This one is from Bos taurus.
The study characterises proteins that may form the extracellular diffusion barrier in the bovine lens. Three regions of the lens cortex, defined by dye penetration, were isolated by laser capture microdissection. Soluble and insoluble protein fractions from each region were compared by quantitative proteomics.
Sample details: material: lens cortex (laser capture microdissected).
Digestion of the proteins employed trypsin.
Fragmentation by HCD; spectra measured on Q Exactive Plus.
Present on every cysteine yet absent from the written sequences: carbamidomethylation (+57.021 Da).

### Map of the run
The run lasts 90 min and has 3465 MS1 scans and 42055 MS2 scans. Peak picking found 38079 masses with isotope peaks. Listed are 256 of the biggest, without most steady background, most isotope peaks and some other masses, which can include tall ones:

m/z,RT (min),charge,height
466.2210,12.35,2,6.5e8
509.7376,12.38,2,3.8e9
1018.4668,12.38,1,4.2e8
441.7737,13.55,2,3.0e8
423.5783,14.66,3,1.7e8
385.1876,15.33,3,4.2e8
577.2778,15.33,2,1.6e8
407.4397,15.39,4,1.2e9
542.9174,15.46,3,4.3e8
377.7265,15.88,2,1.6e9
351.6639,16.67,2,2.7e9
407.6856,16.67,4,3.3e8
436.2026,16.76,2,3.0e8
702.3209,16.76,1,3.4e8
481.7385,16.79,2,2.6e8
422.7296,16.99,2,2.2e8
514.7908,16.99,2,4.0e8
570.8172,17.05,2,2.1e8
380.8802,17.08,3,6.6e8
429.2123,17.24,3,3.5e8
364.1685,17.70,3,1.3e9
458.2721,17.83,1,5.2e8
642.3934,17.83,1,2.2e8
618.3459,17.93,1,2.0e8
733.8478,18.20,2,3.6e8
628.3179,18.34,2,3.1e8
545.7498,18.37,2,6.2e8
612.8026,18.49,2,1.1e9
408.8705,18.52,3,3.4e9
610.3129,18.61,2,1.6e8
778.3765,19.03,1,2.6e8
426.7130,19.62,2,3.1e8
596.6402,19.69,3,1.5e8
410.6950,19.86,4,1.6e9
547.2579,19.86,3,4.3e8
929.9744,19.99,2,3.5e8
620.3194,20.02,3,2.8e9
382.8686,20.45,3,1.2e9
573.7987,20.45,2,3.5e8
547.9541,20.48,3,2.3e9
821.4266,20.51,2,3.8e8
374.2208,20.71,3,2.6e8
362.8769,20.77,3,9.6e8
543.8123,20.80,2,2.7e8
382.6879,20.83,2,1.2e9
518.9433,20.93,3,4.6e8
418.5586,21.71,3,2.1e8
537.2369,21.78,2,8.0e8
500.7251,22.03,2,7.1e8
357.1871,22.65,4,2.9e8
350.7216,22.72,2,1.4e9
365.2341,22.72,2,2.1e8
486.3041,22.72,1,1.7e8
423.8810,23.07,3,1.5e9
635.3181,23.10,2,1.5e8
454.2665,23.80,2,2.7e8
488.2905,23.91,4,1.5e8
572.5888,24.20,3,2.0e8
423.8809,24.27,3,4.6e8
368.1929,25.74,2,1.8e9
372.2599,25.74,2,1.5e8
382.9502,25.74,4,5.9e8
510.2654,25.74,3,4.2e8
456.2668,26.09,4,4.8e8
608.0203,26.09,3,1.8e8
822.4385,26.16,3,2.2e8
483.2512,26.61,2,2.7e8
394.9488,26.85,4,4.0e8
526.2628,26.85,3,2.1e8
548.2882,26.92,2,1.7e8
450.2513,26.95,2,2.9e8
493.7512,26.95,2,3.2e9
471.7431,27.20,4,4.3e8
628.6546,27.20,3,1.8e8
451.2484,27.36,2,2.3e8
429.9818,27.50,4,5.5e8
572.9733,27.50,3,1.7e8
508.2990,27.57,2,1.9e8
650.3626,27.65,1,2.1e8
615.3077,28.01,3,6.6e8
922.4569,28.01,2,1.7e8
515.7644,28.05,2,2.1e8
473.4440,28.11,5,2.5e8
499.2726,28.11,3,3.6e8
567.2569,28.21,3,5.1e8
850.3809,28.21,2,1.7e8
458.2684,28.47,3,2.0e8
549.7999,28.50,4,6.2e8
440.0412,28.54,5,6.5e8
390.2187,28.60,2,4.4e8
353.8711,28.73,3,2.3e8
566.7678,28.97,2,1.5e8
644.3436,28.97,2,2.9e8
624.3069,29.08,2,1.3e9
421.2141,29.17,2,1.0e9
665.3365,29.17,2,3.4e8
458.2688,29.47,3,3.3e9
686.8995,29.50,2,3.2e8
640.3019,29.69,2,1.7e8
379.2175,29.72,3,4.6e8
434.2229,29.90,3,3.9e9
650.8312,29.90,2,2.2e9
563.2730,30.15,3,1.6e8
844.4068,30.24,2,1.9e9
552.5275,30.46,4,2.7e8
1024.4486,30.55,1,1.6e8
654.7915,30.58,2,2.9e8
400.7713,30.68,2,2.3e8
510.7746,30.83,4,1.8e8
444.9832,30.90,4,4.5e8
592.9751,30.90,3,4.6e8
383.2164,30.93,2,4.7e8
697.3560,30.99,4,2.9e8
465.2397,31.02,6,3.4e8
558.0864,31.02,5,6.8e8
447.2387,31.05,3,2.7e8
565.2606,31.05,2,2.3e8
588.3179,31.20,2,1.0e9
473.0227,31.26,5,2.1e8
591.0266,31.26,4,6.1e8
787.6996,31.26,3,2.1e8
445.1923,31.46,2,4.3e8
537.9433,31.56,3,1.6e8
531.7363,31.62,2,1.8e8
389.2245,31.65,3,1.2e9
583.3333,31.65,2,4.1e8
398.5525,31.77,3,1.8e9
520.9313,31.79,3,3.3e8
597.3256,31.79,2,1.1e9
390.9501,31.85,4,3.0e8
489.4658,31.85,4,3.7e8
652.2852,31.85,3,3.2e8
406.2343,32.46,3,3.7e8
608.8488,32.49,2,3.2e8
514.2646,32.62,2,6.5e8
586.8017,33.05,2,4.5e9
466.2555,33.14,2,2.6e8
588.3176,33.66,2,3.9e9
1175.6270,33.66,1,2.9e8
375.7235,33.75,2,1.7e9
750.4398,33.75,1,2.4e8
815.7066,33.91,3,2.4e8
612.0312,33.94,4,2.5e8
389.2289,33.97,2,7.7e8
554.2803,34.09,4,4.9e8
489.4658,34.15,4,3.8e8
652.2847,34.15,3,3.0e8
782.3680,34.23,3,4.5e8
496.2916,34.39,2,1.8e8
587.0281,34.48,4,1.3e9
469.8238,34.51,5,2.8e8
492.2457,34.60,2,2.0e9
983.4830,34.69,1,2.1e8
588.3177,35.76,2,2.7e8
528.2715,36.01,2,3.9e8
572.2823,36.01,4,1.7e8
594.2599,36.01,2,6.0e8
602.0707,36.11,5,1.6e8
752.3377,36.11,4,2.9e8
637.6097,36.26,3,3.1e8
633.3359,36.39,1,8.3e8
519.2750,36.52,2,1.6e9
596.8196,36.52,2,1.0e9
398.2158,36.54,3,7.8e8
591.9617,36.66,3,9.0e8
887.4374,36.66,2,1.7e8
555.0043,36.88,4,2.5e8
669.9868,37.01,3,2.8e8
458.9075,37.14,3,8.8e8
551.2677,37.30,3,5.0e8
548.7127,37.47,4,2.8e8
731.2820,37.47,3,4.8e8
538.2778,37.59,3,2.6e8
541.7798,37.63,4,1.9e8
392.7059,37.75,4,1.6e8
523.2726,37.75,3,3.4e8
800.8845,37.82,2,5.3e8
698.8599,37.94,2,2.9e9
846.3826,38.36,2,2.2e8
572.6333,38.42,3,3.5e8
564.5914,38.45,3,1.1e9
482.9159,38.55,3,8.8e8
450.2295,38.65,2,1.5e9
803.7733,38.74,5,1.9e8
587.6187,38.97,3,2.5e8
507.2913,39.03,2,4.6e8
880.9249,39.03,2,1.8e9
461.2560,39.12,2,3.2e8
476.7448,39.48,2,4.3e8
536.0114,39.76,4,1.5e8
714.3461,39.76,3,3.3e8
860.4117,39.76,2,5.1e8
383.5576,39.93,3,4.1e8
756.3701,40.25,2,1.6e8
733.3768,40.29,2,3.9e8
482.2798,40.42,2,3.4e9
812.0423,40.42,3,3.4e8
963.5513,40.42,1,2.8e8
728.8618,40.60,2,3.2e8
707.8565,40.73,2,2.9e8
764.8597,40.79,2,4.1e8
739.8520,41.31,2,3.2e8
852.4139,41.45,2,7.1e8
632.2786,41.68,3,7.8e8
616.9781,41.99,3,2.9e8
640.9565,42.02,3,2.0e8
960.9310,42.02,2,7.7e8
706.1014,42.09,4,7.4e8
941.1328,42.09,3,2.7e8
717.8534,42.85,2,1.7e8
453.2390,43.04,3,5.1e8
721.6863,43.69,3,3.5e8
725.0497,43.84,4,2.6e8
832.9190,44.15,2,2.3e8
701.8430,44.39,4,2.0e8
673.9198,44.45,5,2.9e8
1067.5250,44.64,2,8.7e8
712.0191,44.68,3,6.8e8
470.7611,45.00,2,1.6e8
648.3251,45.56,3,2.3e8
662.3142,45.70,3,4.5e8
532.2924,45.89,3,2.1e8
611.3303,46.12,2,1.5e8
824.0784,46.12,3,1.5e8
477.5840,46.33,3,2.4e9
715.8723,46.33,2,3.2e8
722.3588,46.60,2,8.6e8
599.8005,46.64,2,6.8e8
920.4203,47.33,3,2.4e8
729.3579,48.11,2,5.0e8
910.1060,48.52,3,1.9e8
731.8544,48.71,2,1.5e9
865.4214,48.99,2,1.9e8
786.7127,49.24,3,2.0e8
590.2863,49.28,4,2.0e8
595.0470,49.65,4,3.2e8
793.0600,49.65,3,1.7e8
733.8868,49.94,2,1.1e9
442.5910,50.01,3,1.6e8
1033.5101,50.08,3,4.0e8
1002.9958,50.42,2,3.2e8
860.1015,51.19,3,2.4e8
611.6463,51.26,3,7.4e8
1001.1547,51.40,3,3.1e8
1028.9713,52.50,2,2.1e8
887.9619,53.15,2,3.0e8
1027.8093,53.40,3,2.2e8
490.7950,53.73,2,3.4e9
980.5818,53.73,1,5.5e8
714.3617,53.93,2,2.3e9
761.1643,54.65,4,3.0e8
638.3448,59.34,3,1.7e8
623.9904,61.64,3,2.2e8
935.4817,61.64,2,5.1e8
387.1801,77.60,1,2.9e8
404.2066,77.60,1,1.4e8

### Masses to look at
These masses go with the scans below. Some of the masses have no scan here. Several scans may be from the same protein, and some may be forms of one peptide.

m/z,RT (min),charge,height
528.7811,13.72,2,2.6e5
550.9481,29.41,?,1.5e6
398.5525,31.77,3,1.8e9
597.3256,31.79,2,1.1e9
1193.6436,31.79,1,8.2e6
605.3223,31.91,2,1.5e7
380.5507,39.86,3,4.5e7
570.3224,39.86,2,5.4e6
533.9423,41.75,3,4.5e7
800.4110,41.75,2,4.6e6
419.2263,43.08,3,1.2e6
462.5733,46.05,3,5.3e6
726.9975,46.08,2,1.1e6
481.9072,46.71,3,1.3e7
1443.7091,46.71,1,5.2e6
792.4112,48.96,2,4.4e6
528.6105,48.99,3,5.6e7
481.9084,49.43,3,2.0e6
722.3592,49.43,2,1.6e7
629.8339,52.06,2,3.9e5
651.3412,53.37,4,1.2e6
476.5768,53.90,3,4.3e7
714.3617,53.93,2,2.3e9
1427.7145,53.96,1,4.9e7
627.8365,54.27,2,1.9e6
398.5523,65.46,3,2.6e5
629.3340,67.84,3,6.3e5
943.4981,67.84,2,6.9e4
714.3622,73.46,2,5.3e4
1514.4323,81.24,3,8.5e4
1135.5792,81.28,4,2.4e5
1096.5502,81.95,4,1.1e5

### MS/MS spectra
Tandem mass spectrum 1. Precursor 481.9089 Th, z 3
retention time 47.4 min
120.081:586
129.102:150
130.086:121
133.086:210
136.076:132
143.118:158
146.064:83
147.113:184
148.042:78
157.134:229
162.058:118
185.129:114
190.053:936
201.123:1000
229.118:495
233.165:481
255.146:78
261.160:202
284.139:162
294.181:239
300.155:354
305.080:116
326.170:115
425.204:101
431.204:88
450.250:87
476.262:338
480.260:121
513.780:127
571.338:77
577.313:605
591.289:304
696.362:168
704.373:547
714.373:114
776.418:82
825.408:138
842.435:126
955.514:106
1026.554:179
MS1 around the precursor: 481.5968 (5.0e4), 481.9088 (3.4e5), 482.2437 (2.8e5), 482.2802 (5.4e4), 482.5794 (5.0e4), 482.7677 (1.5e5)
ID: (ac)-M(ox)DIAIQHPWFK
Match confidence: 0.99
Not ruled out: none
Peak annotations:
F immonium: 120.081
y1-H2O: 129.102
y1-NH3: 130.086
y1: 147.113
internal-IA-CO: 157.134
a1: 162.058
internal-IA: 185.129
b1: 190.053
internal-DI-CO: 201.123
internal-DI: 229.118
internal-PW: 284.139
y2: 294.181
internal-DIA: 300.155
b2: 305.080
b7-H2O++: 425.204
internal-IQHP: 476.262
y3: 480.260
y8++: 513.780
y4: 577.313
y5: 714.373
y6-NH3: 825.408
y6: 842.435
y7: 955.514
y8: 1026.554

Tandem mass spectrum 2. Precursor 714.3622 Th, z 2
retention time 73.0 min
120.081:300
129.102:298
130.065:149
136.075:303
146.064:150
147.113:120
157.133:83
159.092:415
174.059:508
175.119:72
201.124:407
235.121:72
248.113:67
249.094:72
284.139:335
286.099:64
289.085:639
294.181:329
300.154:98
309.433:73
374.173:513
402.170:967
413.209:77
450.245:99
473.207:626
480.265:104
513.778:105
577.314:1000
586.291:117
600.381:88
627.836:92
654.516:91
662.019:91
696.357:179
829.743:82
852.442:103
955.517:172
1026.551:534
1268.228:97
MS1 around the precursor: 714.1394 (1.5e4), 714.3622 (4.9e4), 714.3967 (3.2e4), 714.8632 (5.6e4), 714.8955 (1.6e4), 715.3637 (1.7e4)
Against scan 1, this peptide measures about 16.00 Da lighter. The peaks in common include scan 1's y1, y2, y3, y4, y7, y8 and y8++. Shifted by that mass: that scan's b1 to 174.059, b2 to 289.085.
ID: (ac)-MDIAIQHPWFK
Match confidence: 0.99
Not ruled out: none
Peak annotations:
F immonium: 120.081
y1-H2O: 129.102
a1: 146.064
y1: 147.113
W immonium: 159.092
b1: 174.059
internal-HP: 235.121
internal-PW: 284.139
b2: 289.085
y2: 294.181
internal-DIA: 300.154
a3: 374.173
b3: 402.170
y6-NH3++: 413.209
internal-AIQH: 450.245
b4: 473.207
y3: 480.265
y8++: 513.778
y4: 577.314
b5: 586.291
y10++: 627.836
y7: 955.517
y8: 1026.551

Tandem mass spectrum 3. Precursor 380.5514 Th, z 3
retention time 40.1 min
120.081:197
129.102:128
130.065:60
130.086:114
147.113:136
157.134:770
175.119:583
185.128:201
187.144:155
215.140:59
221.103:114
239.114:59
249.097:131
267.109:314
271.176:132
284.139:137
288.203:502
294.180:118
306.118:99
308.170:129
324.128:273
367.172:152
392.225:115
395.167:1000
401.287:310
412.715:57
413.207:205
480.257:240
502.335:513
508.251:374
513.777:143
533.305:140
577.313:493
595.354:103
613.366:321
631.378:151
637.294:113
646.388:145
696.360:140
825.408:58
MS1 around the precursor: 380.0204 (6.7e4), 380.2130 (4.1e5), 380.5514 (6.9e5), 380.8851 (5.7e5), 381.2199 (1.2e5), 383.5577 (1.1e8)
Relative to scan 2, this peptide measures about 288.08 Da lighter. The peaks in common include that scan's y1, y2, y3, y4 and y8++. Moved by the same mass: scan 2's b4 to 185.128 (b2 here).
ID: IAIQHPWFK
Match confidence: 0.99
Not ruled out: none
Peak annotations:
F immonium: 120.081
y1-H2O: 129.102
y1-NH3: 130.086
y1: 147.113
a2: 157.134
b2: 185.128
y2: 294.180
y6-NH3++: 413.207
y3: 480.257
y8++: 513.777
y4: 577.313
y6-NH3: 825.408

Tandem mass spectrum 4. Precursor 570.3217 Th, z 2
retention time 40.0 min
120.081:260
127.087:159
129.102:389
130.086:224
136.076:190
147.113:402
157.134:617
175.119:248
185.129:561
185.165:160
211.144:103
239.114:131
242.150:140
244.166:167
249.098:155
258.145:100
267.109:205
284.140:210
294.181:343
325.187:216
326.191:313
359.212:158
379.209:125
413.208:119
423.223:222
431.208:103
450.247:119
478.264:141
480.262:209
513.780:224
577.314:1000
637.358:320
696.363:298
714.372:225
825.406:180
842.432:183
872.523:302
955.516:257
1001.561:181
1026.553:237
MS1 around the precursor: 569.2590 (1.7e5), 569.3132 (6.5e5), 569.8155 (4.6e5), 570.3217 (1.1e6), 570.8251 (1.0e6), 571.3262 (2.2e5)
Same neutral mass as scan 3, in a different charge state and at about the same time. Recurring here: that scan's b2, y1, y2, y3, y4 and y8++.
ID: IAIQHPWFK
Match confidence: 0.99
Not ruled out: none
Peak annotations:
F immonium: 120.081
y1-H2O: 129.102
y1-NH3: 130.086
y1: 147.113
a2: 157.134
b2: 185.129
internal-IQ: 242.150
internal-PW: 284.140
y2: 294.181
internal-IQH: 379.209
y6-NH3++: 413.208
internal-PWF: 431.208
internal-AIQH: 450.247
y7++: 478.264
y3: 480.262
y8++: 513.780
y4: 577.314
y5: 714.372
y6-NH3: 825.406
y6: 842.432
y7: 955.516
y8: 1026.553

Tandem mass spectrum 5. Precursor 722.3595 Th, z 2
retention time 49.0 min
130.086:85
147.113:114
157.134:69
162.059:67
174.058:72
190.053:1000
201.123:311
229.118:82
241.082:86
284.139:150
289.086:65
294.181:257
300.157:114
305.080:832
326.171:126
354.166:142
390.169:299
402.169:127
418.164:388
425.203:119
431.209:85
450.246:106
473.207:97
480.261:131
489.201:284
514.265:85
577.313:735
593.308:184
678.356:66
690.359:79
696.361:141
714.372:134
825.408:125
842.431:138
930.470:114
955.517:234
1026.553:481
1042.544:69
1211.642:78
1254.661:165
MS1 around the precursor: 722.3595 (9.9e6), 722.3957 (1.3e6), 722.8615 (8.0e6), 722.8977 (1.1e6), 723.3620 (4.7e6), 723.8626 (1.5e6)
The same neutral mass as scan 1, in a different charge state, but 2 min later. Recurring here: that scan's y1, y2, y3, y4, y5, y6, y7 and y8.
ID: (ac)-M(ox)DIAIQHPWFK
Match confidence: 0.99
Not ruled out: none
Peak annotations:
y1-NH3: 130.086
y1: 147.113
a1: 162.059
b1: 190.053
internal-DI-CO: 201.123
internal-DI: 229.118
b2-CH4SO: 241.082
internal-PW: 284.139
y2: 294.181
internal-DIA: 300.157
b2: 305.080
b3-CH4SO: 354.166
a3: 390.169
b3: 418.164
b7-H2O++: 425.203
internal-PWF: 431.209
internal-AIQH: 450.246
y3: 480.261
b4: 489.201
y4: 577.313
prec-CH4SO++: 690.359
y5: 714.372
y6-NH3: 825.408
y6: 842.431
y7: 955.517
y8: 1026.553
y10: 1254.661

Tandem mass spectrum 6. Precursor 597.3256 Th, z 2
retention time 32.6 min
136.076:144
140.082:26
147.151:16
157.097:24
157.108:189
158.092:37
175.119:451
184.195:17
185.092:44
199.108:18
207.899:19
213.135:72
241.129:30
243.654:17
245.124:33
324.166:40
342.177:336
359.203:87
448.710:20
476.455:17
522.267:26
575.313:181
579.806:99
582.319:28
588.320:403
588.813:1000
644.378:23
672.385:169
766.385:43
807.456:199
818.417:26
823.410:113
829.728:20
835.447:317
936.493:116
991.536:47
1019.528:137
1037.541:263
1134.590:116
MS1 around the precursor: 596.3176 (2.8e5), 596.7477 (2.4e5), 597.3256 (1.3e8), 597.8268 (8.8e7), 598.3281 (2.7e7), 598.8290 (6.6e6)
ID: RTLGPFYPSR
Match confidence: 0.99
Not ruled out: none
Peak annotations:
Y immonium: 136.076
internal-PS-CO: 157.097
y1-H2O: 157.108
y1-NH3: 158.092
y1: 175.119
internal-PS: 185.092
b2-NH3: 241.129
y2-NH3: 245.124
y3-NH3: 342.177
y3: 359.203
y4: 522.267
prec-H2O++: 588.320
prec-NH3++: 588.813
b6: 672.385
y6: 766.385
a7: 807.456
b7-NH3: 818.417
y7: 823.410
b7: 835.447
y8: 936.493
a9: 991.536
b9: 1019.528
y9: 1037.541

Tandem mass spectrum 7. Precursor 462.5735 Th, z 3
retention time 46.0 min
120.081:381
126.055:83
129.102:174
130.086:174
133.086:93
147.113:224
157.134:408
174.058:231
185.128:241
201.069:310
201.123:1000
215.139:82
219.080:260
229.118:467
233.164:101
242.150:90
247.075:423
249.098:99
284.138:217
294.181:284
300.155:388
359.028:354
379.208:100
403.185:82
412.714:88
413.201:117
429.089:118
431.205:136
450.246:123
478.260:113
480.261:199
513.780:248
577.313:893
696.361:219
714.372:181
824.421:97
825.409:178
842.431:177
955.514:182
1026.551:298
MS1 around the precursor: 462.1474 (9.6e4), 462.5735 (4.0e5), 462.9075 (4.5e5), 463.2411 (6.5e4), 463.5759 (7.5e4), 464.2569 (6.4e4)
Compared with scan 2, this peptide measures about 42.01 Da lighter. The peaks in common include scan 2's y1, y2, y3, y4, y7, y8 and y8++. Shifted by that mass: that scan's b2 to 247.075.
ID: MDIAIQHPWFK
Match confidence: 0.99
Not ruled out: none
Peak annotations:
F immonium: 120.081
y1-H2O: 129.102
y1-NH3: 130.086
y1: 147.113
internal-IA-CO: 157.134
internal-IA: 185.128
internal-DI-CO: 201.123
a2: 219.080
internal-DI: 229.118
internal-IQ: 242.150
b2: 247.075
internal-PW: 284.138
y2: 294.181
internal-DIA: 300.155
internal-IQH: 379.208
y6-NH3++: 413.201
internal-PWF: 431.205
internal-AIQH: 450.246
y7++: 478.260
y3: 480.261
y8++: 513.780
y4: 577.313
y5: 714.372
y6-NH3: 825.409
y6: 842.431
y7: 955.514
y8: 1026.551

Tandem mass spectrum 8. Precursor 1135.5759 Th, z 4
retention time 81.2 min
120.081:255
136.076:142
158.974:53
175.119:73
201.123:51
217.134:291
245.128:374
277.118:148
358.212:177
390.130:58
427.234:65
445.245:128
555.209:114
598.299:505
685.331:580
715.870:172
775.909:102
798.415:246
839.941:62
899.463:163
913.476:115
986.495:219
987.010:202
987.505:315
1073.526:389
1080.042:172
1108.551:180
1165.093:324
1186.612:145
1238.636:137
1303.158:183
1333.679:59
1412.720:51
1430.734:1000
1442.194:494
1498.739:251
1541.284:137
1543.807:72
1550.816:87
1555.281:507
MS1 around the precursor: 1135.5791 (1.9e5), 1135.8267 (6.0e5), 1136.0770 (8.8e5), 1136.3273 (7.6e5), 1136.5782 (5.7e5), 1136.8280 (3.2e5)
ID: RTLGPFYPSRLFDQFFGEGLFEYDLLPFLSSTISPYYR
Match confidence: 0.99
Not ruled out: none
Peak annotations:
F immonium: 120.081
Y immonium: 136.076
y1: 175.119
internal-LS: 201.123
internal-PF-CO: 217.134
internal-PF: 245.128
internal-FE: 277.118
internal-LPF: 358.212
internal-PFLS: 445.245
internal-FEYD: 555.209
y4: 598.299
y5: 685.331
y12++: 715.870
b13++: 775.909
y6: 798.415
b14++: 839.941
y7: 899.463
b15++: 913.476
y8: 986.495
b16++: 987.010
b16++ M+1: 987.505
y9: 1073.526
b18++: 1080.042
b19++: 1108.551
b20++: 1165.093
y10: 1186.612
b21++: 1238.636
b22++: 1303.158
y11: 1333.679
y12-H2O: 1412.720
y12: 1430.734
b24++: 1442.194
b25++: 1498.739
y13: 1543.807
b13: 1550.816
b26++: 1555.281

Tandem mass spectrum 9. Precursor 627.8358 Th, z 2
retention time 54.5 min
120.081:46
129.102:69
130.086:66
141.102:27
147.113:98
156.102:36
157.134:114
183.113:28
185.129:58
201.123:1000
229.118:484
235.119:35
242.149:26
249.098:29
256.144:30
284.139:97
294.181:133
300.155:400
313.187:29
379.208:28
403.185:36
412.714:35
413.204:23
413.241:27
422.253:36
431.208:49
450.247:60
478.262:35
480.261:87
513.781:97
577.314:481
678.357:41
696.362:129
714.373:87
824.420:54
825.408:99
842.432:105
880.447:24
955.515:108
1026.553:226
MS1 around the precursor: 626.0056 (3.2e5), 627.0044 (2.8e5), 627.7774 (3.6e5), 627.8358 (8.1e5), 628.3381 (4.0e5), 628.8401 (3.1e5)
Relative to scan 3, this peptide measures about 115.02 Da heavier. The peaks in common include scan 3's y1, y2, y3, y4 and y8++. Shifted by that mass: scan 3's b2 to 300.155 (b3 here).
ID: DIAIQHPWFK
Match confidence: 0.99
Not ruled out: none
Peak annotations:
F immonium: 120.081
y1-H2O: 129.102
y1-NH3: 130.086
y1: 147.113
internal-IA-CO: 157.134
internal-IA: 185.129
a2: 201.123
b2: 229.118
internal-HP: 235.119
internal-IQ: 242.149
internal-PW-CO: 256.144
internal-PW: 284.139
y2: 294.181
b3: 300.155
internal-AIQ: 313.187
internal-IQH: 379.208
y6-NH3++: 413.204
b4: 413.241
internal-PWF: 431.208
internal-AIQH: 450.247
y7++: 478.262
y3: 480.261
y8++: 513.781
y4: 577.314
b6: 678.357
y5: 714.373
y6-NH3: 825.408
y6: 842.432
y7: 955.515
y8: 1026.553

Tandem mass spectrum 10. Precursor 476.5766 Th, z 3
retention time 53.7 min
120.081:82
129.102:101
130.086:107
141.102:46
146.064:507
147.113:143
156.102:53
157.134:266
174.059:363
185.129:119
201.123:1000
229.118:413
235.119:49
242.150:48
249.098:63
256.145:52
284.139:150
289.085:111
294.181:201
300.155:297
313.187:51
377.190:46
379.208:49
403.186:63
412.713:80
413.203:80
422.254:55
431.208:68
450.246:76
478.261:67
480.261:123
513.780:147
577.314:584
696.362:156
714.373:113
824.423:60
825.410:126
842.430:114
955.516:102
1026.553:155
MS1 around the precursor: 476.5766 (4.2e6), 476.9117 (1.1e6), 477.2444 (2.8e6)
The same neutral mass as scan 2, at another charge, but 19 min earlier. The peaks in common include scan 2's b2, y1, y2, y3, y4, y7, y8 and y8++.
ID: (ac)-MDIAIQHPWFK
Match confidence: 0.99
Not ruled out: none
Peak annotations:
F immonium: 120.081
y1-H2O: 129.102
y1-NH3: 130.086
a1: 146.064
y1: 147.113
internal-IA-CO: 157.134
b1: 174.059
internal-IA: 185.129
internal-DI-CO: 201.123
internal-DI: 229.118
internal-HP: 235.119
internal-IQ: 242.150
internal-PW-CO: 256.145
internal-PW: 284.139
b2: 289.085
y2: 294.181
internal-DIA: 300.155
internal-AIQ: 313.187
internal-IQH: 379.208
y6-NH3++: 413.203
internal-PWF: 431.208
internal-AIQH: 450.246
y7++: 478.261
y3: 480.261
y8++: 513.780
y4: 577.314
y5: 714.373
y6-NH3: 825.410
y6: 842.430
y7: 955.516
y8: 1026.553

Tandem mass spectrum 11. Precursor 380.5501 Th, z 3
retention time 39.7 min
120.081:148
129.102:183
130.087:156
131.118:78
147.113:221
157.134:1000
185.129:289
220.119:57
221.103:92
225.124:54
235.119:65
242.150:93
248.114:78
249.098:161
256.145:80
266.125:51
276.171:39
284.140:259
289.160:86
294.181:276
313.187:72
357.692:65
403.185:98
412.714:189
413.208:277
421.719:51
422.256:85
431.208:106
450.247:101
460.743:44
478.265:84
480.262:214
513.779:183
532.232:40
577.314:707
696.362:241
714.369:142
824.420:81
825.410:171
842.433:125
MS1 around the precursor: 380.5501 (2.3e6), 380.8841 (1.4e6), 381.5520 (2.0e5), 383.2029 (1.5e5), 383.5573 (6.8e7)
The same neutral mass as scan 4, at another charge and at about the same time. Shared peaks include scan 4's y1, y2, y3, y4, y5, y6, y7++ and y8++.
ID: IAIQHPWFK
Match confidence: 0.99
Not ruled out: none
Peak annotations:
F immonium: 120.081
y1-H2O: 129.102
y1-NH3: 130.087
y1: 147.113
a2: 157.134
b2: 185.129
internal-HP: 235.119
internal-IQ: 242.150
internal-PW-CO: 256.145
internal-QH: 266.125
y2-H2O: 276.171
internal-PW: 284.140
y4++: 289.160
y2: 294.181
internal-AIQ: 313.187
y5++: 357.692
y6-NH3++: 413.208
y6++: 421.719
internal-PWF: 431.208
internal-AIQH: 450.247
y7++: 478.265
y3: 480.262
y8++: 513.779
y4: 577.314
y5: 714.369
y6-NH3: 825.410
y6: 842.433

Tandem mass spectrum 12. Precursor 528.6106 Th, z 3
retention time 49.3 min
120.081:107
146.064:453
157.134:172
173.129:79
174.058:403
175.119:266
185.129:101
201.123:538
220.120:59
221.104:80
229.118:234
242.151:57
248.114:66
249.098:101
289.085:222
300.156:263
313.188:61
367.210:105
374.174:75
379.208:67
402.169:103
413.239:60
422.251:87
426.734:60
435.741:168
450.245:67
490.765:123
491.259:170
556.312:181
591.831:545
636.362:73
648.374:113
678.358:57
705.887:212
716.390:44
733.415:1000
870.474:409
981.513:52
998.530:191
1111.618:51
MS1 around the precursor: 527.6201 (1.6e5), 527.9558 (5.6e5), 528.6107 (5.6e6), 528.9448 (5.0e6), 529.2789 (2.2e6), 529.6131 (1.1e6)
Relative to scan 2, this peptide measures about 156.10 Da heavier. The peaks in common include scan 2's b1, b2 and b3. Moved by the same mass, divided by the ion's charge: scan 2's y3 to 636.362 (y4 here), y4 to 733.415 (y5 here), y7 to 1111.618 (y8 here), y8++ to 591.831 (y9++ here), y10++ to 705.887 (y11++ here).
ID: (ac)-MDIAIQHPWFKR
Match confidence: 0.99
Not ruled out: none
Peak annotations:
F immonium: 120.081
a1: 146.064
internal-IA-CO: 157.134
b1: 174.058
y1: 175.119
internal-IA: 185.129
internal-DI-CO: 201.123
internal-DI: 229.118
internal-IQ: 242.151
b2: 289.085
internal-DIA: 300.156
internal-AIQ: 313.188
y5++: 367.210
a3: 374.174
internal-IQH: 379.208
b3: 402.169
internal-DIAI: 413.239
y6++: 435.741
internal-AIQH: 450.245
y7-NH3++: 491.259
y8++: 556.312
y9++: 591.831
y4: 636.362
y10++: 648.374
y11++: 705.887
y5-NH3: 716.390
y5: 733.415
y6: 870.474
y7-NH3: 981.513
y7: 998.530
y8: 1111.618

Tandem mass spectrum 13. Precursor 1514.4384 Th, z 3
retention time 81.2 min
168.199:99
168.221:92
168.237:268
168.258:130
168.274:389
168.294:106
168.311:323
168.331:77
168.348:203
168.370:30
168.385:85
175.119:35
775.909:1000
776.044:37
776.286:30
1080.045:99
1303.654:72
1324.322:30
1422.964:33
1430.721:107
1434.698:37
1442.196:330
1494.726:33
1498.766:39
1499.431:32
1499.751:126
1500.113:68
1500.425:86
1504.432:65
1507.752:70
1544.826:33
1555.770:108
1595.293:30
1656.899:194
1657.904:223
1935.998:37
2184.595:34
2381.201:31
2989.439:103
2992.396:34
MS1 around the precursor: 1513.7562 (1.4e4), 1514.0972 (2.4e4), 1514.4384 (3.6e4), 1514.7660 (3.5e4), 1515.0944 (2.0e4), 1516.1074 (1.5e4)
ID: RTLGPFYPSRLFDQFFGEGLFEYDLLPFLSSTISPYYR isolated at M+2
Match confidence: 0.60
Not ruled out: none
Peak annotations:
y1: 175.119
b13++: 775.909
b18++: 1080.045
y12: 1430.721
b24++: 1442.196
prec-H2O+++: 1507.752
b27-NH3++: 1595.293
y14: 1656.899
y14 M+1: 1657.904
y20: 2381.201
y25: 2989.439

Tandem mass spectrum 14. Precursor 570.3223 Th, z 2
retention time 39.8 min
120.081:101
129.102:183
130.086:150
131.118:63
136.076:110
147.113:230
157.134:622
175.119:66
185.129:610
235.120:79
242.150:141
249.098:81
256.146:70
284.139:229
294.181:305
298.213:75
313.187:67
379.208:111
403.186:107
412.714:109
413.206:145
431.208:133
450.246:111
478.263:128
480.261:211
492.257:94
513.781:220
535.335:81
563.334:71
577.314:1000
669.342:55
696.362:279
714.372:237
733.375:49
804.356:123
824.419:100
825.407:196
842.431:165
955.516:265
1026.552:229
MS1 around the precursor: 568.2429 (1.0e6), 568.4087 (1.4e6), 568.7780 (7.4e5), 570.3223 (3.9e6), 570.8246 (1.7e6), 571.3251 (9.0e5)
Same precursor as scan 4 and at about the same time. Shared peaks include scan 4's y3, y4, y5, y6, y7, y7++, y8 and y8++.
ID: IAIQHPWFK
Match confidence: 0.99
Not ruled out: none
Peak annotations:
F immonium: 120.081
y1-H2O: 129.102
y1-NH3: 130.086
y1: 147.113
a2: 157.134
b2: 185.129
internal-HP: 235.120
internal-IQ: 242.150
internal-PW-CO: 256.146
internal-PW: 284.139
y2: 294.181
b3: 298.213
internal-AIQ: 313.187
internal-IQH: 379.208
y6-NH3++: 413.206
internal-PWF: 431.208
internal-AIQH: 450.246
y7++: 478.263
y3: 480.261
y8++: 513.781
a5: 535.335
b5: 563.334
y4: 577.314
y5: 714.372
y6-NH3: 825.407
y6: 842.431
y7: 955.516
y8: 1026.552

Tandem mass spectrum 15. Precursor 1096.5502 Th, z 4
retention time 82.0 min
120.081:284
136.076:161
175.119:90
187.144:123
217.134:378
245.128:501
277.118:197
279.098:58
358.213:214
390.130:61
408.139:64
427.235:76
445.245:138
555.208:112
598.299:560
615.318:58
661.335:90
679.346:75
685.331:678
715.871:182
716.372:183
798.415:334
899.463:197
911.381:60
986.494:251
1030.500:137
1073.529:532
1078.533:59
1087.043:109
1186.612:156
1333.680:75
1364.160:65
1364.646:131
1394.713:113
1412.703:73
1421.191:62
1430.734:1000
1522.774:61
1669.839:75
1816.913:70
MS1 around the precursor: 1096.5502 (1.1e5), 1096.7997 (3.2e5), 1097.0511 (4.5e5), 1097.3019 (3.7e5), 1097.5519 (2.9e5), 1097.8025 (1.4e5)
Relative to scan 8, the neutral mass is about 156.10 Da lighter. Shared peaks include that scan's y6, y7, y8, y9, y10, y11, y12 and y12++. Moved by the same mass, divided by the ion's charge: scan 8's b13 to 1394.713 (b12 here), b19++ to 1030.500 (b18++ here), b20++ to 1087.043 (b19++ here).
ID: TLGPFYPSRLFDQFFGEGLFEYDLLPFLSSTISPYYR
Match confidence: 0.99
Not ruled out: none
Peak annotations:
F immonium: 120.081
Y immonium: 136.076
y1: 175.119
a2: 187.144
internal-PF-CO: 217.134
internal-PF: 245.128
internal-FE: 277.118
internal-YD: 279.098
internal-LPF: 358.213
internal-EYD-H2O: 390.130
internal-EYD: 408.139
internal-PFLS: 445.245
internal-FEYD: 555.208
y4: 598.299
b6-H2O: 661.335
b6: 679.346
y5: 685.331
y12++: 715.871
internal-PSRLFD: 716.372
y6: 798.415
y7: 899.463
y8: 986.494
b18++: 1030.500
y9: 1073.529
b19-NH3++: 1078.533
b19++: 1087.043
y10: 1186.612
y11: 1333.680
b12: 1394.713
y12: 1430.734
b13: 1522.774
b14: 1669.839
b15: 1816.913

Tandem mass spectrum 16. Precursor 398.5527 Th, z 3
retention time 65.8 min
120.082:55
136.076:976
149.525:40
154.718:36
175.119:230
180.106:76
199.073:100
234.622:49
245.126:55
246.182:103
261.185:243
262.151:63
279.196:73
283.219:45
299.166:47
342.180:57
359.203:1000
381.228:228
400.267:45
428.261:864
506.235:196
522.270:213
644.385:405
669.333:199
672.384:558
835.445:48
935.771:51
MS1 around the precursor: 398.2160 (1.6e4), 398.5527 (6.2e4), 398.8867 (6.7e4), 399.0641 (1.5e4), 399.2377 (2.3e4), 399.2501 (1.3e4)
Same neutral mass as scan 6, at another charge, but 33 min later. Shared peaks include scan 6's b6, b7, y1, y3 and y4.
ID: RTLGPFYPSR
Match confidence: 0.99
Not ruled out: none
Peak annotations:
F immonium: 120.082
Y immonium: 136.076
y1: 175.119
y3++: 180.106
y2-NH3: 245.126
y2: 262.151
y3-NH3: 342.180
y3: 359.203
a4: 400.267
b4: 428.261
y4: 522.270
a6: 644.385
y5: 669.333
b6: 672.384
b7: 835.445

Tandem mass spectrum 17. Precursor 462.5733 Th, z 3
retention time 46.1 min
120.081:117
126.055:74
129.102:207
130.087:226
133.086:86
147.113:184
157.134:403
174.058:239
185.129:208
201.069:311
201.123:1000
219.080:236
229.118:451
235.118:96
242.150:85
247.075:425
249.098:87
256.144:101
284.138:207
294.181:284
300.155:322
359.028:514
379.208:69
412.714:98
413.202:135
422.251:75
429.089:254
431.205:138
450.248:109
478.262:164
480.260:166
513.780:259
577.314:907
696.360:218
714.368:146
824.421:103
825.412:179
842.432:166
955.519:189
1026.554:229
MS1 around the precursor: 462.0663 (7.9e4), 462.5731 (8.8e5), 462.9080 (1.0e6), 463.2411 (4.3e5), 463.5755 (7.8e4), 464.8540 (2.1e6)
The same precursor as scan 7 and at about the same time. Recurring here: that scan's y3, y4, y5, y6, y7, y7++, y8 and y8++.
ID: MDIAIQHPWFK
Match confidence: 0.99
Not ruled out: none
Peak annotations:
F immonium: 120.081
y1-H2O: 129.102
y1-NH3: 130.087
y1: 147.113
internal-IA-CO: 157.134
internal-IA: 185.129
internal-DI-CO: 201.123
a2: 219.080
internal-DI: 229.118
internal-HP: 235.118
internal-IQ: 242.150
b2: 247.075
internal-PW-CO: 256.144
internal-PW: 284.138
y2: 294.181
internal-DIA: 300.155
internal-IQH: 379.208
y6-NH3++: 413.202
internal-PWF: 431.205
internal-AIQH: 450.248
y7++: 478.262
y3: 480.260
y8++: 513.780
y4: 577.314
y5: 714.368
y6-NH3: 825.412
y6: 842.432
y7: 955.519
y8: 1026.554

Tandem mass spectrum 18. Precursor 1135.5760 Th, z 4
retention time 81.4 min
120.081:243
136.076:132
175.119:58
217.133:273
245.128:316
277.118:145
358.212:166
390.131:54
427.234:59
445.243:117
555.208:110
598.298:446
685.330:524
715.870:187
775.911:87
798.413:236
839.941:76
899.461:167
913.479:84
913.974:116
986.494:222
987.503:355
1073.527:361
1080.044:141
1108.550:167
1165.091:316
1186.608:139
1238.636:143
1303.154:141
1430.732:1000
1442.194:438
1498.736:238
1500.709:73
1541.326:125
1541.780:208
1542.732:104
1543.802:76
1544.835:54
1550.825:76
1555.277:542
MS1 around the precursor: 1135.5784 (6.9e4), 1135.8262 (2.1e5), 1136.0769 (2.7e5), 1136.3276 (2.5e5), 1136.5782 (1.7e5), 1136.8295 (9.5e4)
Same precursor as scan 8 and at about the same time. Recurring here: that scan's y5, y6, y7, y8, y9, y10, y12 and y12++.
ID: RTLGPFYPSRLFDQFFGEGLFEYDLLPFLSSTISPYYR
Match confidence: 0.99
Not ruled out: none
Peak annotations:
F immonium: 120.081
Y immonium: 136.076
y1: 175.119
internal-PF-CO: 217.133
internal-PF: 245.128
internal-FE: 277.118
internal-LPF: 358.212
internal-PFLS: 445.243
internal-FEYD: 555.208
y4: 598.298
y5: 685.330
y12++: 715.870
b13++: 775.911
y6: 798.413
b14++: 839.941
y7: 899.461
b15++: 913.479
b15++ M+1: 913.974
y8: 986.494
y9: 1073.527
b18++: 1080.044
b19++: 1108.550
b20++: 1165.091
y10: 1186.608
b21++: 1238.636
b22++: 1303.154
y12: 1430.732
b24++: 1442.194
b25++: 1498.736
b13: 1550.825
b26++: 1555.277

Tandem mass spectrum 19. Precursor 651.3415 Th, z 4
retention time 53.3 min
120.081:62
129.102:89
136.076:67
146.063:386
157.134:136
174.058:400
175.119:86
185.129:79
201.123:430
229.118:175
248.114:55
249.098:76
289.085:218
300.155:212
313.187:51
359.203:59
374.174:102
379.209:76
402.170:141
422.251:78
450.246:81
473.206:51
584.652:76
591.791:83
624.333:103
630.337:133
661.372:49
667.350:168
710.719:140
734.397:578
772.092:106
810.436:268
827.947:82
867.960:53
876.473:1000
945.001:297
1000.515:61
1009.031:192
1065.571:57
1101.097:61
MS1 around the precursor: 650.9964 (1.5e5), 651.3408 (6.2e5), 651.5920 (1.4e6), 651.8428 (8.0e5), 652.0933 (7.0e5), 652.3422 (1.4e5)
Against scan 12, this peptide measures about 1018.53 Da heavier. Shared peaks include scan 12's b1, b2, b3 and y1. Shifted by that mass, divided by the ion's charge: scan 12's y5++ to 876.473 (y14++ here), y6++ to 945.001 (y15++ here), y8++ to 1065.571 (y17++ here), y9++ to 1101.097 (y18++ here).
ID: (ac)-MDIAIQHPWFKRTLGPFYPSR
Match confidence: 0.99
Not ruled out: none
Peak annotations:
F immonium: 120.081
Y immonium: 136.076
a1: 146.063
internal-IA-CO: 157.134
b1: 174.058
y1: 175.119
internal-IA: 185.129
internal-DI-CO: 201.123
internal-DI: 229.118
b2: 289.085
internal-DIA: 300.155
internal-AIQ: 313.187
y3: 359.203
a3: 374.174
internal-IQH: 379.209
b3: 402.170
internal-AIQH: 450.246
b4: 473.206
y14+++: 584.652
y15+++: 630.337
y11++: 661.372
y17+++: 710.719
y18+++: 734.397
y19+++: 772.092
y20+++: 810.436
y13++: 827.947
y14-NH3++: 867.960
y14++: 876.473
y15++: 945.001
y16-NH3++: 1000.515
y16++: 1009.031
y17++: 1065.571
y18++: 1101.097

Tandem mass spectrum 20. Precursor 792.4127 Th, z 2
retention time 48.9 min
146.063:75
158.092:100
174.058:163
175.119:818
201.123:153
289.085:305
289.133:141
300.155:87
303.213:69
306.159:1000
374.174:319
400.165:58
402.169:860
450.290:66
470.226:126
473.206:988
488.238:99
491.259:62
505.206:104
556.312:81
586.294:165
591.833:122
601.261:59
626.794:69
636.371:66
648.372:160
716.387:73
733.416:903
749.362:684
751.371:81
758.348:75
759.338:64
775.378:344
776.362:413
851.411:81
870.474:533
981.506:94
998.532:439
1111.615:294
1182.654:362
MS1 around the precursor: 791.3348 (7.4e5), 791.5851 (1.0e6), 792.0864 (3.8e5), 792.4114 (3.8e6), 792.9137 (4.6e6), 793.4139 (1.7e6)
Same neutral mass as scan 12, at another charge and at about the same time. Recurring here: scan 12's y1, y5, y6, y7, y8, y8++, y9++ and y10++.
ID: (ac)-MDIAIQHPWFKR
Match confidence: 0.99
Not ruled out: none
Peak annotations:
a1: 146.063
y1-NH3: 158.092
b1: 174.058
y1: 175.119
b2: 289.085
internal-DIA: 300.155
y2: 303.213
a3: 374.174
b3: 402.169
b4: 473.206
y7-NH3++: 491.259
y8++: 556.312
b5: 586.294
y9++: 591.833
y10++: 648.372
y5-NH3: 716.387
y5: 733.416
b7: 851.411
y6: 870.474
y7-NH3: 981.506
y7: 998.532
y8: 1111.615
y9: 1182.654

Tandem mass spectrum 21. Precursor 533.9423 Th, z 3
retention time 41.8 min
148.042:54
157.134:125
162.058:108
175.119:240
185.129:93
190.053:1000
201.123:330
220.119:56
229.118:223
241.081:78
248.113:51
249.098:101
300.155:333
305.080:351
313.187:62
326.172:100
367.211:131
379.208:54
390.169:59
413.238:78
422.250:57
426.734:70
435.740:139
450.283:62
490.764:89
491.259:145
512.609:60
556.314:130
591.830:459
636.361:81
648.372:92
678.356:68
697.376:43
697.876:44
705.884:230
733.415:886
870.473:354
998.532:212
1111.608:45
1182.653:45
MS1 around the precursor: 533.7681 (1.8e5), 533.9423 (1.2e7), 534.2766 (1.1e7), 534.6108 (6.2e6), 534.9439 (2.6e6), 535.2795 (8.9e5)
Relative to scan 20, this peptide measures about 15.99 Da heavier. The peaks in common include scan 20's y5, y6, y7, y8, y8++, y9, y9++ and y10++. Shifted by that mass: scan 20's b1 to 190.053, b2 to 305.080.
ID: (ac)-M(ox)DIAIQHPWFKR
Match confidence: 0.99
Not ruled out: none
Peak annotations:
internal-IA-CO: 157.134
a1: 162.058
y1: 175.119
internal-IA: 185.129
b1: 190.053
internal-DI-CO: 201.123
internal-DI: 229.118
b2-CH4SO: 241.081
internal-DIA: 300.155
b2: 305.080
internal-AIQ: 313.187
y5++: 367.211
internal-IQH: 379.208
a3: 390.169
internal-DIAI: 413.238
y6++: 435.740
y3: 450.283
y7-NH3++: 491.259
prec-CH4SO+++: 512.609
y8++: 556.314
y9++: 591.830
y4: 636.361
y10++: 648.372
y11-NH3++: 697.376
y11-NH3++ M+1: 697.876
y11++: 705.884
y5: 733.415
y6: 870.473
y7: 998.532
y8: 1111.608
y9: 1182.653

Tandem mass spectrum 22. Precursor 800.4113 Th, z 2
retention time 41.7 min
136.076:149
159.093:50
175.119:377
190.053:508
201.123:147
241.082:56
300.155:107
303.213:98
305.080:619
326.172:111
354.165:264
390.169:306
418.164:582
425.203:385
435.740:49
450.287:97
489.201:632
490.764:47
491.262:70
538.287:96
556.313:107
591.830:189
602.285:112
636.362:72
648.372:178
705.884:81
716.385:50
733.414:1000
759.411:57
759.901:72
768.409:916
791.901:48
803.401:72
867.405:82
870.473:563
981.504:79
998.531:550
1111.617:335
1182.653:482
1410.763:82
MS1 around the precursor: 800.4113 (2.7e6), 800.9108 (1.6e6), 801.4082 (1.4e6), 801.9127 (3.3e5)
Same neutral mass as scan 21, at another charge and at about the same time. Shared peaks include scan 21's y6++, y7, y8, y8++, y9, y9++, y10++ and y11++.
ID: (ac)-M(ox)DIAIQHPWFKR
Match confidence: 0.99
Not ruled out: none
Peak annotations:
W immonium: 159.093
y1: 175.119
b1: 190.053
b2-CH4SO: 241.082
internal-DIA: 300.155
y2: 303.213
b2: 305.080
b3-CH4SO: 354.165
a3: 390.169
b3: 418.164
b7-H2O++: 425.203
y6++: 435.740
y3: 450.287
b4: 489.201
b5-CH4SO: 538.287
y8++: 556.313
y9++: 591.830
b5: 602.285
y4: 636.362
y10++: 648.372
y11++: 705.884
y5-NH3: 716.385
y5: 733.414
prec-CH4SO++: 768.409
prec-NH3++: 791.901
b7-CH4SO: 803.401
b7: 867.405
y6: 870.473
y7-NH3: 981.504
y7: 998.531
y8: 1111.617
y9: 1182.653
y11: 1410.763

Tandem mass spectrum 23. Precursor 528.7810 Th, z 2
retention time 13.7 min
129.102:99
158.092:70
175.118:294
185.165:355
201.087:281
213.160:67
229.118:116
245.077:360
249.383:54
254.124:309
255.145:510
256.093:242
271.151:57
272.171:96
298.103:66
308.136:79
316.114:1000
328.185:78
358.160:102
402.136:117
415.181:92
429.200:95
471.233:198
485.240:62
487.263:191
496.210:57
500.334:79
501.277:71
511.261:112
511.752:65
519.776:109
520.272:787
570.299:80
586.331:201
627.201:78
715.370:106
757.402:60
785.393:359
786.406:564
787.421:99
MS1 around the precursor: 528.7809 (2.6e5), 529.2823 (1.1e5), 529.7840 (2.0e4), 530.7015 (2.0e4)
ID: NRAEVSQPR
Match confidence: 0.99
Not ruled out: none
Peak annotations:
y1-NH3: 158.092
y1: 175.118
internal-AE: 201.087
internal-EV: 229.118
b2-NH3: 254.124
y2-NH3: 255.145
b2: 271.151
y2: 272.171
b4: 471.233
y4: 487.263
prec-H2O++: 519.776
prec-NH3++: 520.272
b5: 570.299
y5: 586.331
y6: 715.370
b7: 785.393
y7: 786.406

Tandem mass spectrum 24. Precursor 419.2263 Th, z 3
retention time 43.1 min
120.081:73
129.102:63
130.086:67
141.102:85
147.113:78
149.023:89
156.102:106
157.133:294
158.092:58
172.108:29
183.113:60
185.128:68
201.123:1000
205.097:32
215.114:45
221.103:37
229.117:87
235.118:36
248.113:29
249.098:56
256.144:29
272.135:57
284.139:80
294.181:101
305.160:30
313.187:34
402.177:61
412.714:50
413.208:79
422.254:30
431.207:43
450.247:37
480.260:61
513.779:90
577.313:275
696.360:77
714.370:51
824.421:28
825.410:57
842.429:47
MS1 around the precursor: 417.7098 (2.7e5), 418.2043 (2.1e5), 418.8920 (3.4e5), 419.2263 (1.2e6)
ID: DIAIQHPWFK isolated at M+1
Match confidence: 0.99
Not ruled out: none
Peak annotations:
F immonium: 120.081
y1-H2O: 129.102
y1-NH3: 130.086
y1: 147.113
internal-IA-CO: 157.133
internal-IA: 185.128
a2: 201.123
b2: 229.117
internal-HP: 235.118
internal-PW-CO: 256.144
internal-PW: 284.139
y2: 294.181
internal-AIQ: 313.187
y6-NH3++: 413.208
internal-PWF: 431.207
internal-AIQH: 450.247
y3: 480.260
y8++: 513.779
y4: 577.313
y5: 714.370
y6-NH3: 825.410
y6: 842.429

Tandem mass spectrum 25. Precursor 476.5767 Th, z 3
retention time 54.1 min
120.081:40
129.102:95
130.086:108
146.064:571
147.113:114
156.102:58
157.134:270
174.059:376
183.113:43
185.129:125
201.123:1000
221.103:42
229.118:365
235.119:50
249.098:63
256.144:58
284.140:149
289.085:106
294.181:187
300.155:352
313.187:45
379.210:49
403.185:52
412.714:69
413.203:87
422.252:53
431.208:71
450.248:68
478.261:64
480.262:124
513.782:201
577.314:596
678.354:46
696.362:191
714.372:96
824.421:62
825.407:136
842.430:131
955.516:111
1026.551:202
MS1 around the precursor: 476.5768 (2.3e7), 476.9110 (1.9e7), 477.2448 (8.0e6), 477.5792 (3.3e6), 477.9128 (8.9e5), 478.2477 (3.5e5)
Same precursor as scan 10 and at about the same time. Recurring here: that scan's y3, y4, y5, y6, y7, y7++, y8 and y8++.
ID: (ac)-MDIAIQHPWFK
Match confidence: 0.99
Not ruled out: none
Peak annotations:
F immonium: 120.081
y1-H2O: 129.102
y1-NH3: 130.086
a1: 146.064
y1: 147.113
internal-IA-CO: 157.134
b1: 174.059
internal-IA: 185.129
internal-DI-CO: 201.123
internal-DI: 229.118
internal-HP: 235.119
internal-PW-CO: 256.144
internal-PW: 284.140
b2: 289.085
y2: 294.181
internal-DIA: 300.155
internal-AIQ: 313.187
internal-IQH: 379.210
y6-NH3++: 413.203
internal-PWF: 431.208
internal-AIQH: 450.248
y7++: 478.261
y3: 480.262
y8++: 513.782
y4: 577.314
y5: 714.372
y6-NH3: 825.407
y6: 842.430
y7: 955.516
y8: 1026.551

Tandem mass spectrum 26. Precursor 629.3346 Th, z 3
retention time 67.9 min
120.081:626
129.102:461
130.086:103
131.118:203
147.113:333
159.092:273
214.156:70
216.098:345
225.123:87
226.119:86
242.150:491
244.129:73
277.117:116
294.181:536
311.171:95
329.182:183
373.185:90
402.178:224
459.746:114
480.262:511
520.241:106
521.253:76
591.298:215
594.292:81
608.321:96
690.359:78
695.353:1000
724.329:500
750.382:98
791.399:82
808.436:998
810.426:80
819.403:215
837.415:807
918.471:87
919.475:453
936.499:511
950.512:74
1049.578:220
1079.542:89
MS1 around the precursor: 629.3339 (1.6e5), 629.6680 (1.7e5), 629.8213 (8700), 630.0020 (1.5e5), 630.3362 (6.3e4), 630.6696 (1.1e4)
ID: DKFEFGILQLSQWFK
Match confidence: 0.99
Not ruled out: none
Peak annotations:
F immonium: 120.081
y1-H2O: 129.102
y1-NH3: 130.086
y1: 147.113
W immonium: 159.092
internal-LQ-CO: 214.156
internal-SQ: 216.098
b2-H2O: 226.119
internal-LQ: 242.150
b2: 244.129
internal-FE: 277.117
y2: 294.181
internal-QLS-H2O: 311.171
internal-QLS: 329.182
b3-H2O: 373.185
internal-SQW: 402.178
y7-H2O++: 459.746
y3: 480.262
b4: 520.241
y4-NH3: 591.298
y4: 608.321
y5: 695.353
b6: 724.329
y6: 808.436
b7-H2O: 819.403
b7: 837.415
y7-NH3: 919.475
y7: 936.499
y8: 1049.578

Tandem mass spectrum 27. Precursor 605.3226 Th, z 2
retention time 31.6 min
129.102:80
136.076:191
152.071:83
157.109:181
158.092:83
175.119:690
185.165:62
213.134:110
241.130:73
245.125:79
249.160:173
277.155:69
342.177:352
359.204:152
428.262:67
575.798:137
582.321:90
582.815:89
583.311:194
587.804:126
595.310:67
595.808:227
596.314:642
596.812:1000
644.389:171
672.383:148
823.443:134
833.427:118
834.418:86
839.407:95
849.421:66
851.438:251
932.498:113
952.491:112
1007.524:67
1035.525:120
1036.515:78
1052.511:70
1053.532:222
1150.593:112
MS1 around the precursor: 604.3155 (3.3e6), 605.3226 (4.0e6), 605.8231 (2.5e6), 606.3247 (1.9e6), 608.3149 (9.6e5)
ID: RTLGP(ox)FYPSR
Match confidence: 0.45
Not ruled out: none
Peak annotations:
Y immonium: 136.076
y1-H2O: 157.109
y1-NH3: 158.092
y1: 175.119
b2-NH3: 241.130
y2-NH3: 245.125
y3-NH3: 342.177
y3: 359.204
b4: 428.262
prec-H2O++: 596.314
prec-NH3++: 596.812
a7: 823.443
b7-H2O: 833.427
b7-NH3: 834.418
y7: 839.407
b7: 851.438
y8: 952.491
a9: 1007.524
b9: 1035.525
y9-NH3: 1036.515
y9: 1053.532

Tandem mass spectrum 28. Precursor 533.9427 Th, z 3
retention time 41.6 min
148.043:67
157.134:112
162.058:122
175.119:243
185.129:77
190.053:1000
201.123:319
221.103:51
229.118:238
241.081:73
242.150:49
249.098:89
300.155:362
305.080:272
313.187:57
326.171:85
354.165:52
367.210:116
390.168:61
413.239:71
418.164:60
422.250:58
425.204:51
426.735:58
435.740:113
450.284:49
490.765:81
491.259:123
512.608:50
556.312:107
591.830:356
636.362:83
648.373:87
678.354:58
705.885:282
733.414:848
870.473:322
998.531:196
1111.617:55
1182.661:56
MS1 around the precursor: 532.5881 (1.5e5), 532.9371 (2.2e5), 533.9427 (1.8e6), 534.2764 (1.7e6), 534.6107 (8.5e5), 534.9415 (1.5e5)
The same precursor as scan 21 and at about the same time. Shared peaks include scan 21's y6++, y7, y8, y8++, y9, y9++, y10++ and y11++.
ID: (ac)-M(ox)DIAIQHPWFKR
Match confidence: 0.99
Not ruled out: none
Peak annotations:
internal-IA-CO: 157.134
a1: 162.058
y1: 175.119
internal-IA: 185.129
b1: 190.053
internal-DI-CO: 201.123
internal-DI: 229.118
b2-CH4SO: 241.081
internal-IQ: 242.150
internal-DIA: 300.155
b2: 305.080
internal-AIQ: 313.187
b3-CH4SO: 354.165
y5++: 367.210
a3: 390.168
internal-DIAI: 413.239
b3: 418.164
b7-H2O++: 425.204
y6++: 435.740
y3: 450.284
y7-NH3++: 491.259
prec-CH4SO+++: 512.608
y8++: 556.312
y9++: 591.830
y4: 636.362
y10++: 648.373
y11++: 705.885
y5: 733.414
y6: 870.473
y7: 998.531
y8: 1111.617
y9: 1182.661

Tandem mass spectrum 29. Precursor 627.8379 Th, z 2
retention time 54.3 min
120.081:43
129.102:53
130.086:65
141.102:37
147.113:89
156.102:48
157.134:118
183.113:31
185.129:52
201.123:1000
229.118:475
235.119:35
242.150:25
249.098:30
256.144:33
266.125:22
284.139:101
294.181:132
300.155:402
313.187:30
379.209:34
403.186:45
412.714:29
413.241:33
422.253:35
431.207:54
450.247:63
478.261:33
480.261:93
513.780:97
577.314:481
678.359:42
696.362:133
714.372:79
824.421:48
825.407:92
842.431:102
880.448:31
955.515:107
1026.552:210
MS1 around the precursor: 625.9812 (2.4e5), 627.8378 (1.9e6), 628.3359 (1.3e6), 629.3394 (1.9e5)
Same precursor as scan 9 and at about the same time. Recurring here: scan 9's y3, y4, y5, y6, y7, y7++, y8 and y8++.
ID: DIAIQHPWFK
Match confidence: 0.99
Not ruled out: none
Peak annotations:
F immonium: 120.081
y1-H2O: 129.102
y1-NH3: 130.086
y1: 147.113
internal-IA-CO: 157.134
internal-IA: 185.129
a2: 201.123
b2: 229.118
internal-HP: 235.119
internal-IQ: 242.150
internal-PW-CO: 256.144
internal-QH: 266.125
internal-PW: 284.139
y2: 294.181
b3: 300.155
internal-AIQ: 313.187
internal-IQH: 379.209
b4: 413.241
internal-PWF: 431.207
internal-AIQH: 450.247
y7++: 478.261
y3: 480.261
y8++: 513.780
y4: 577.314
b6: 678.359
y5: 714.372
y6-NH3: 825.407
y6: 842.431
y7: 955.515
y8: 1026.552

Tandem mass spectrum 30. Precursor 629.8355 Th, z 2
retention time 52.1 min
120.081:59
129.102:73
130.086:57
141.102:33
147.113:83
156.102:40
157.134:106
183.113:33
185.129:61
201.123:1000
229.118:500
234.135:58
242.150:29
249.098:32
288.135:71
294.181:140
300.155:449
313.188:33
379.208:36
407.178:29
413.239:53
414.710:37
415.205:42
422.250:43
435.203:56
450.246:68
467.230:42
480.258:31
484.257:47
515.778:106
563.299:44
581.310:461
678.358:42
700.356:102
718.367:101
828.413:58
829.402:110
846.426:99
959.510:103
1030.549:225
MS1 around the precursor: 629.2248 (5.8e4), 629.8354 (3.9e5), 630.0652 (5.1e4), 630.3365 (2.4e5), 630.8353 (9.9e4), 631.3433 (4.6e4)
Relative to scan 29, this peptide measures about 4.00 Da heavier. Shared peaks include scan 29's b2, b3, b4, b6, y1 and y2. Moved by the same mass: that scan's y3 to 484.257, y4 to 581.310, y5 to 718.367, y6 to 846.426, y7 to 959.510.
ID: DIAIQHPW(kyn)FK
Match confidence: 0.90
Not ruled out: none
Peak annotations:
F immonium: 120.081
y1-H2O: 129.102
y1-NH3: 130.086
y1: 147.113
internal-IA-CO: 157.134
internal-IA: 185.129
a2: 201.123
b2: 229.118
internal-IQ: 242.150
internal-PW(kyn): 288.135
y2: 294.181
b3: 300.155
internal-AIQ: 313.188
b7-H2O++: 379.208
b4: 413.239
y6-NH3++: 415.205
internal-PW(kyn)F: 435.203
internal-AIQH: 450.246
y3-NH3: 467.230
y7++: 480.258
y3: 484.257
y8++: 515.778
y4-H2O: 563.299
y4: 581.310
b6: 678.358
y5: 718.367
y6-NH3: 829.402
y6: 846.426
y7: 959.510
y8: 1030.549

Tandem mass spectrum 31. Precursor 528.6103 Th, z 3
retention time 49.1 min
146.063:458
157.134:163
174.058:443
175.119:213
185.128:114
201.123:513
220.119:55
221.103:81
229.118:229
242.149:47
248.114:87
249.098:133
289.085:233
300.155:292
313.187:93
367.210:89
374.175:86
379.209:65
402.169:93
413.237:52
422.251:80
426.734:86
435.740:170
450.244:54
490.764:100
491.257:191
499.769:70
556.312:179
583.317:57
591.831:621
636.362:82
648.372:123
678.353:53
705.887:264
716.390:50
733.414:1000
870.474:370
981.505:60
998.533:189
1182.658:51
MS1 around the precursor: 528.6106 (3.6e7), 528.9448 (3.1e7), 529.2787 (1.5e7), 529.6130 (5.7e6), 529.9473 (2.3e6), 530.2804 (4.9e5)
Same precursor as scan 12 and at about the same time. The peaks in common include scan 12's y5++, y6, y6++, y7, y8++, y9++, y10++ and y11++.
ID: (ac)-MDIAIQHPWFKR
Match confidence: 0.99
Not ruled out: none
Peak annotations:
a1: 146.063
internal-IA-CO: 157.134
b1: 174.058
y1: 175.119
internal-IA: 185.128
internal-DI-CO: 201.123
internal-DI: 229.118
internal-IQ: 242.149
b2: 289.085
internal-DIA: 300.155
internal-AIQ: 313.187
y5++: 367.210
a3: 374.175
internal-IQH: 379.209
b3: 402.169
internal-DIAI: 413.237
y6++: 435.740
internal-AIQH: 450.244
y7-NH3++: 491.257
y7++: 499.769
y8++: 556.312
y9-NH3++: 583.317
y9++: 591.831
y4: 636.362
y10++: 648.372
y11++: 705.887
y5-NH3: 716.390
y5: 733.414
y6: 870.474
y7-NH3: 981.505
y7: 998.533
y9: 1182.658

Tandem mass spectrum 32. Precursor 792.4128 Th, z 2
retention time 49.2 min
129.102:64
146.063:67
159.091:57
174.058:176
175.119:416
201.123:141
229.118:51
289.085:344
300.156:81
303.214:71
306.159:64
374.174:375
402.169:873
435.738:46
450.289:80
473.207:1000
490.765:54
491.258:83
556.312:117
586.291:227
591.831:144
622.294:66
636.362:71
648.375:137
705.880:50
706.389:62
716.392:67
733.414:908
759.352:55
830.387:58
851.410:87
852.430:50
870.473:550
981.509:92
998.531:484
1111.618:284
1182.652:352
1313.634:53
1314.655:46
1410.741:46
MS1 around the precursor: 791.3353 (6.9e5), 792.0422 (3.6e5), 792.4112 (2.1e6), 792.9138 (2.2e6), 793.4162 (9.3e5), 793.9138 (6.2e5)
The same precursor as scan 20 and at about the same time. Shared peaks include scan 20's y5, y6, y7, y8, y8++, y9, y9++ and y10++.
ID: (ac)-MDIAIQHPWFKR
Match confidence: 0.99
Not ruled out: none
Peak annotations:
a1: 146.063
W immonium: 159.091
b1: 174.058
y1: 175.119
internal-DI-CO: 201.123
internal-DI: 229.118
b2: 289.085
internal-DIA: 300.156
y2: 303.214
a3: 374.174
b3: 402.169
y6++: 435.738
b4: 473.207
y7-NH3++: 491.258
y8++: 556.312
b5: 586.291
y9++: 591.831
y4: 636.362
y10++: 648.375
y11++: 705.880
y5-NH3: 716.392
y5: 733.414
b7: 851.410
y6: 870.473
y7-NH3: 981.509
y7: 998.531
y8: 1111.618
y9: 1182.652

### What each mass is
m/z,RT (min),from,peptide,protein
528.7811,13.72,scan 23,NRAEVSQPR,UBA1
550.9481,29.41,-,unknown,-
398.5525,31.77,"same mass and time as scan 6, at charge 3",RTLGPFYPSR,CRYAA
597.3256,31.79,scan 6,RTLGPFYPSR,CRYAA
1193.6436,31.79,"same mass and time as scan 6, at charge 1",RTLGPFYPSR,CRYAA
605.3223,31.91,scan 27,RTLGP(ox)FYPSR (only a guess),"CRYAA, if the peptide is right"
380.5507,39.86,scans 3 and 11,IAIQHPWFK,CRYAA
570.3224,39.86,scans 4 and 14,IAIQHPWFK,CRYAA
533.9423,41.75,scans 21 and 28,(ac)-M(ox)DIAIQHPWFKR,CRYAA
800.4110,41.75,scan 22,(ac)-M(ox)DIAIQHPWFKR,CRYAA
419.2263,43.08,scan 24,DIAIQHPWFK isolated at M+1,CRYAA
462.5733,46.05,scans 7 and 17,MDIAIQHPWFK,CRYAA
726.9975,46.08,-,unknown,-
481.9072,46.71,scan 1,(ac)-M(ox)DIAIQHPWFK,CRYAA
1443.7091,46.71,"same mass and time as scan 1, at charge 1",(ac)-M(ox)DIAIQHPWFK,CRYAA
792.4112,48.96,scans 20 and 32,(ac)-MDIAIQHPWFKR,CRYAA
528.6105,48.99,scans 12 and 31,(ac)-MDIAIQHPWFKR,CRYAA
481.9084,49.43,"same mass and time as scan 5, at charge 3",(ac)-M(ox)DIAIQHPWFK,CRYAA
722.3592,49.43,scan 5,(ac)-M(ox)DIAIQHPWFK,CRYAA
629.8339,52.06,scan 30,DIAIQHPW(kyn)FK,CRYAA
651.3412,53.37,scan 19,(ac)-MDIAIQHPWFKRTLGPFYPSR,CRYAA
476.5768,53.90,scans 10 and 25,(ac)-MDIAIQHPWFK,CRYAA
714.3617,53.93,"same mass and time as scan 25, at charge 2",(ac)-MDIAIQHPWFK,CRYAA
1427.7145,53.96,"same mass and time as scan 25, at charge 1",(ac)-MDIAIQHPWFK,CRYAA
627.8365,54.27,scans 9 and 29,DIAIQHPWFK,CRYAA
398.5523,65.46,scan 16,RTLGPFYPSR,CRYAA
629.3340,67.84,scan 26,DKFEFGILQLSQWFK,PTGR2
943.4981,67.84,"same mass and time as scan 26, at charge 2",DKFEFGILQLSQWFK,PTGR2
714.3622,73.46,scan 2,(ac)-MDIAIQHPWFK,CRYAA
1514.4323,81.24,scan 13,RTLGPFYPSRLFDQFFGEGLFEYDLLPFLSSTISPYYR isolated at M+2 (uncertain),"CRYAA, if the peptide is right"
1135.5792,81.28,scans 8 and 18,RTLGPFYPSRLFDQFFGEGLFEYDLLPFLSSTISPYYR,CRYAA
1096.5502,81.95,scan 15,TLGPFYPSRLFDQFFGEGLFEYDLLPFLSSTISPYYR,CRYAA

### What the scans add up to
- Scans 1, 2, 3, 4, 5, 6, 7, 8, 9, 10, 11, 12, 14, 15, 16, 17, 18, 19, 20, 21, 22, 24, 25, 28, 29, 30, 31 and 32: 8 peptides of Alpha-crystallin A chain (CRYAA, P02470). These scans cover residues 1-49 of its 173 residues. Scans 13 and 27 may belong here too.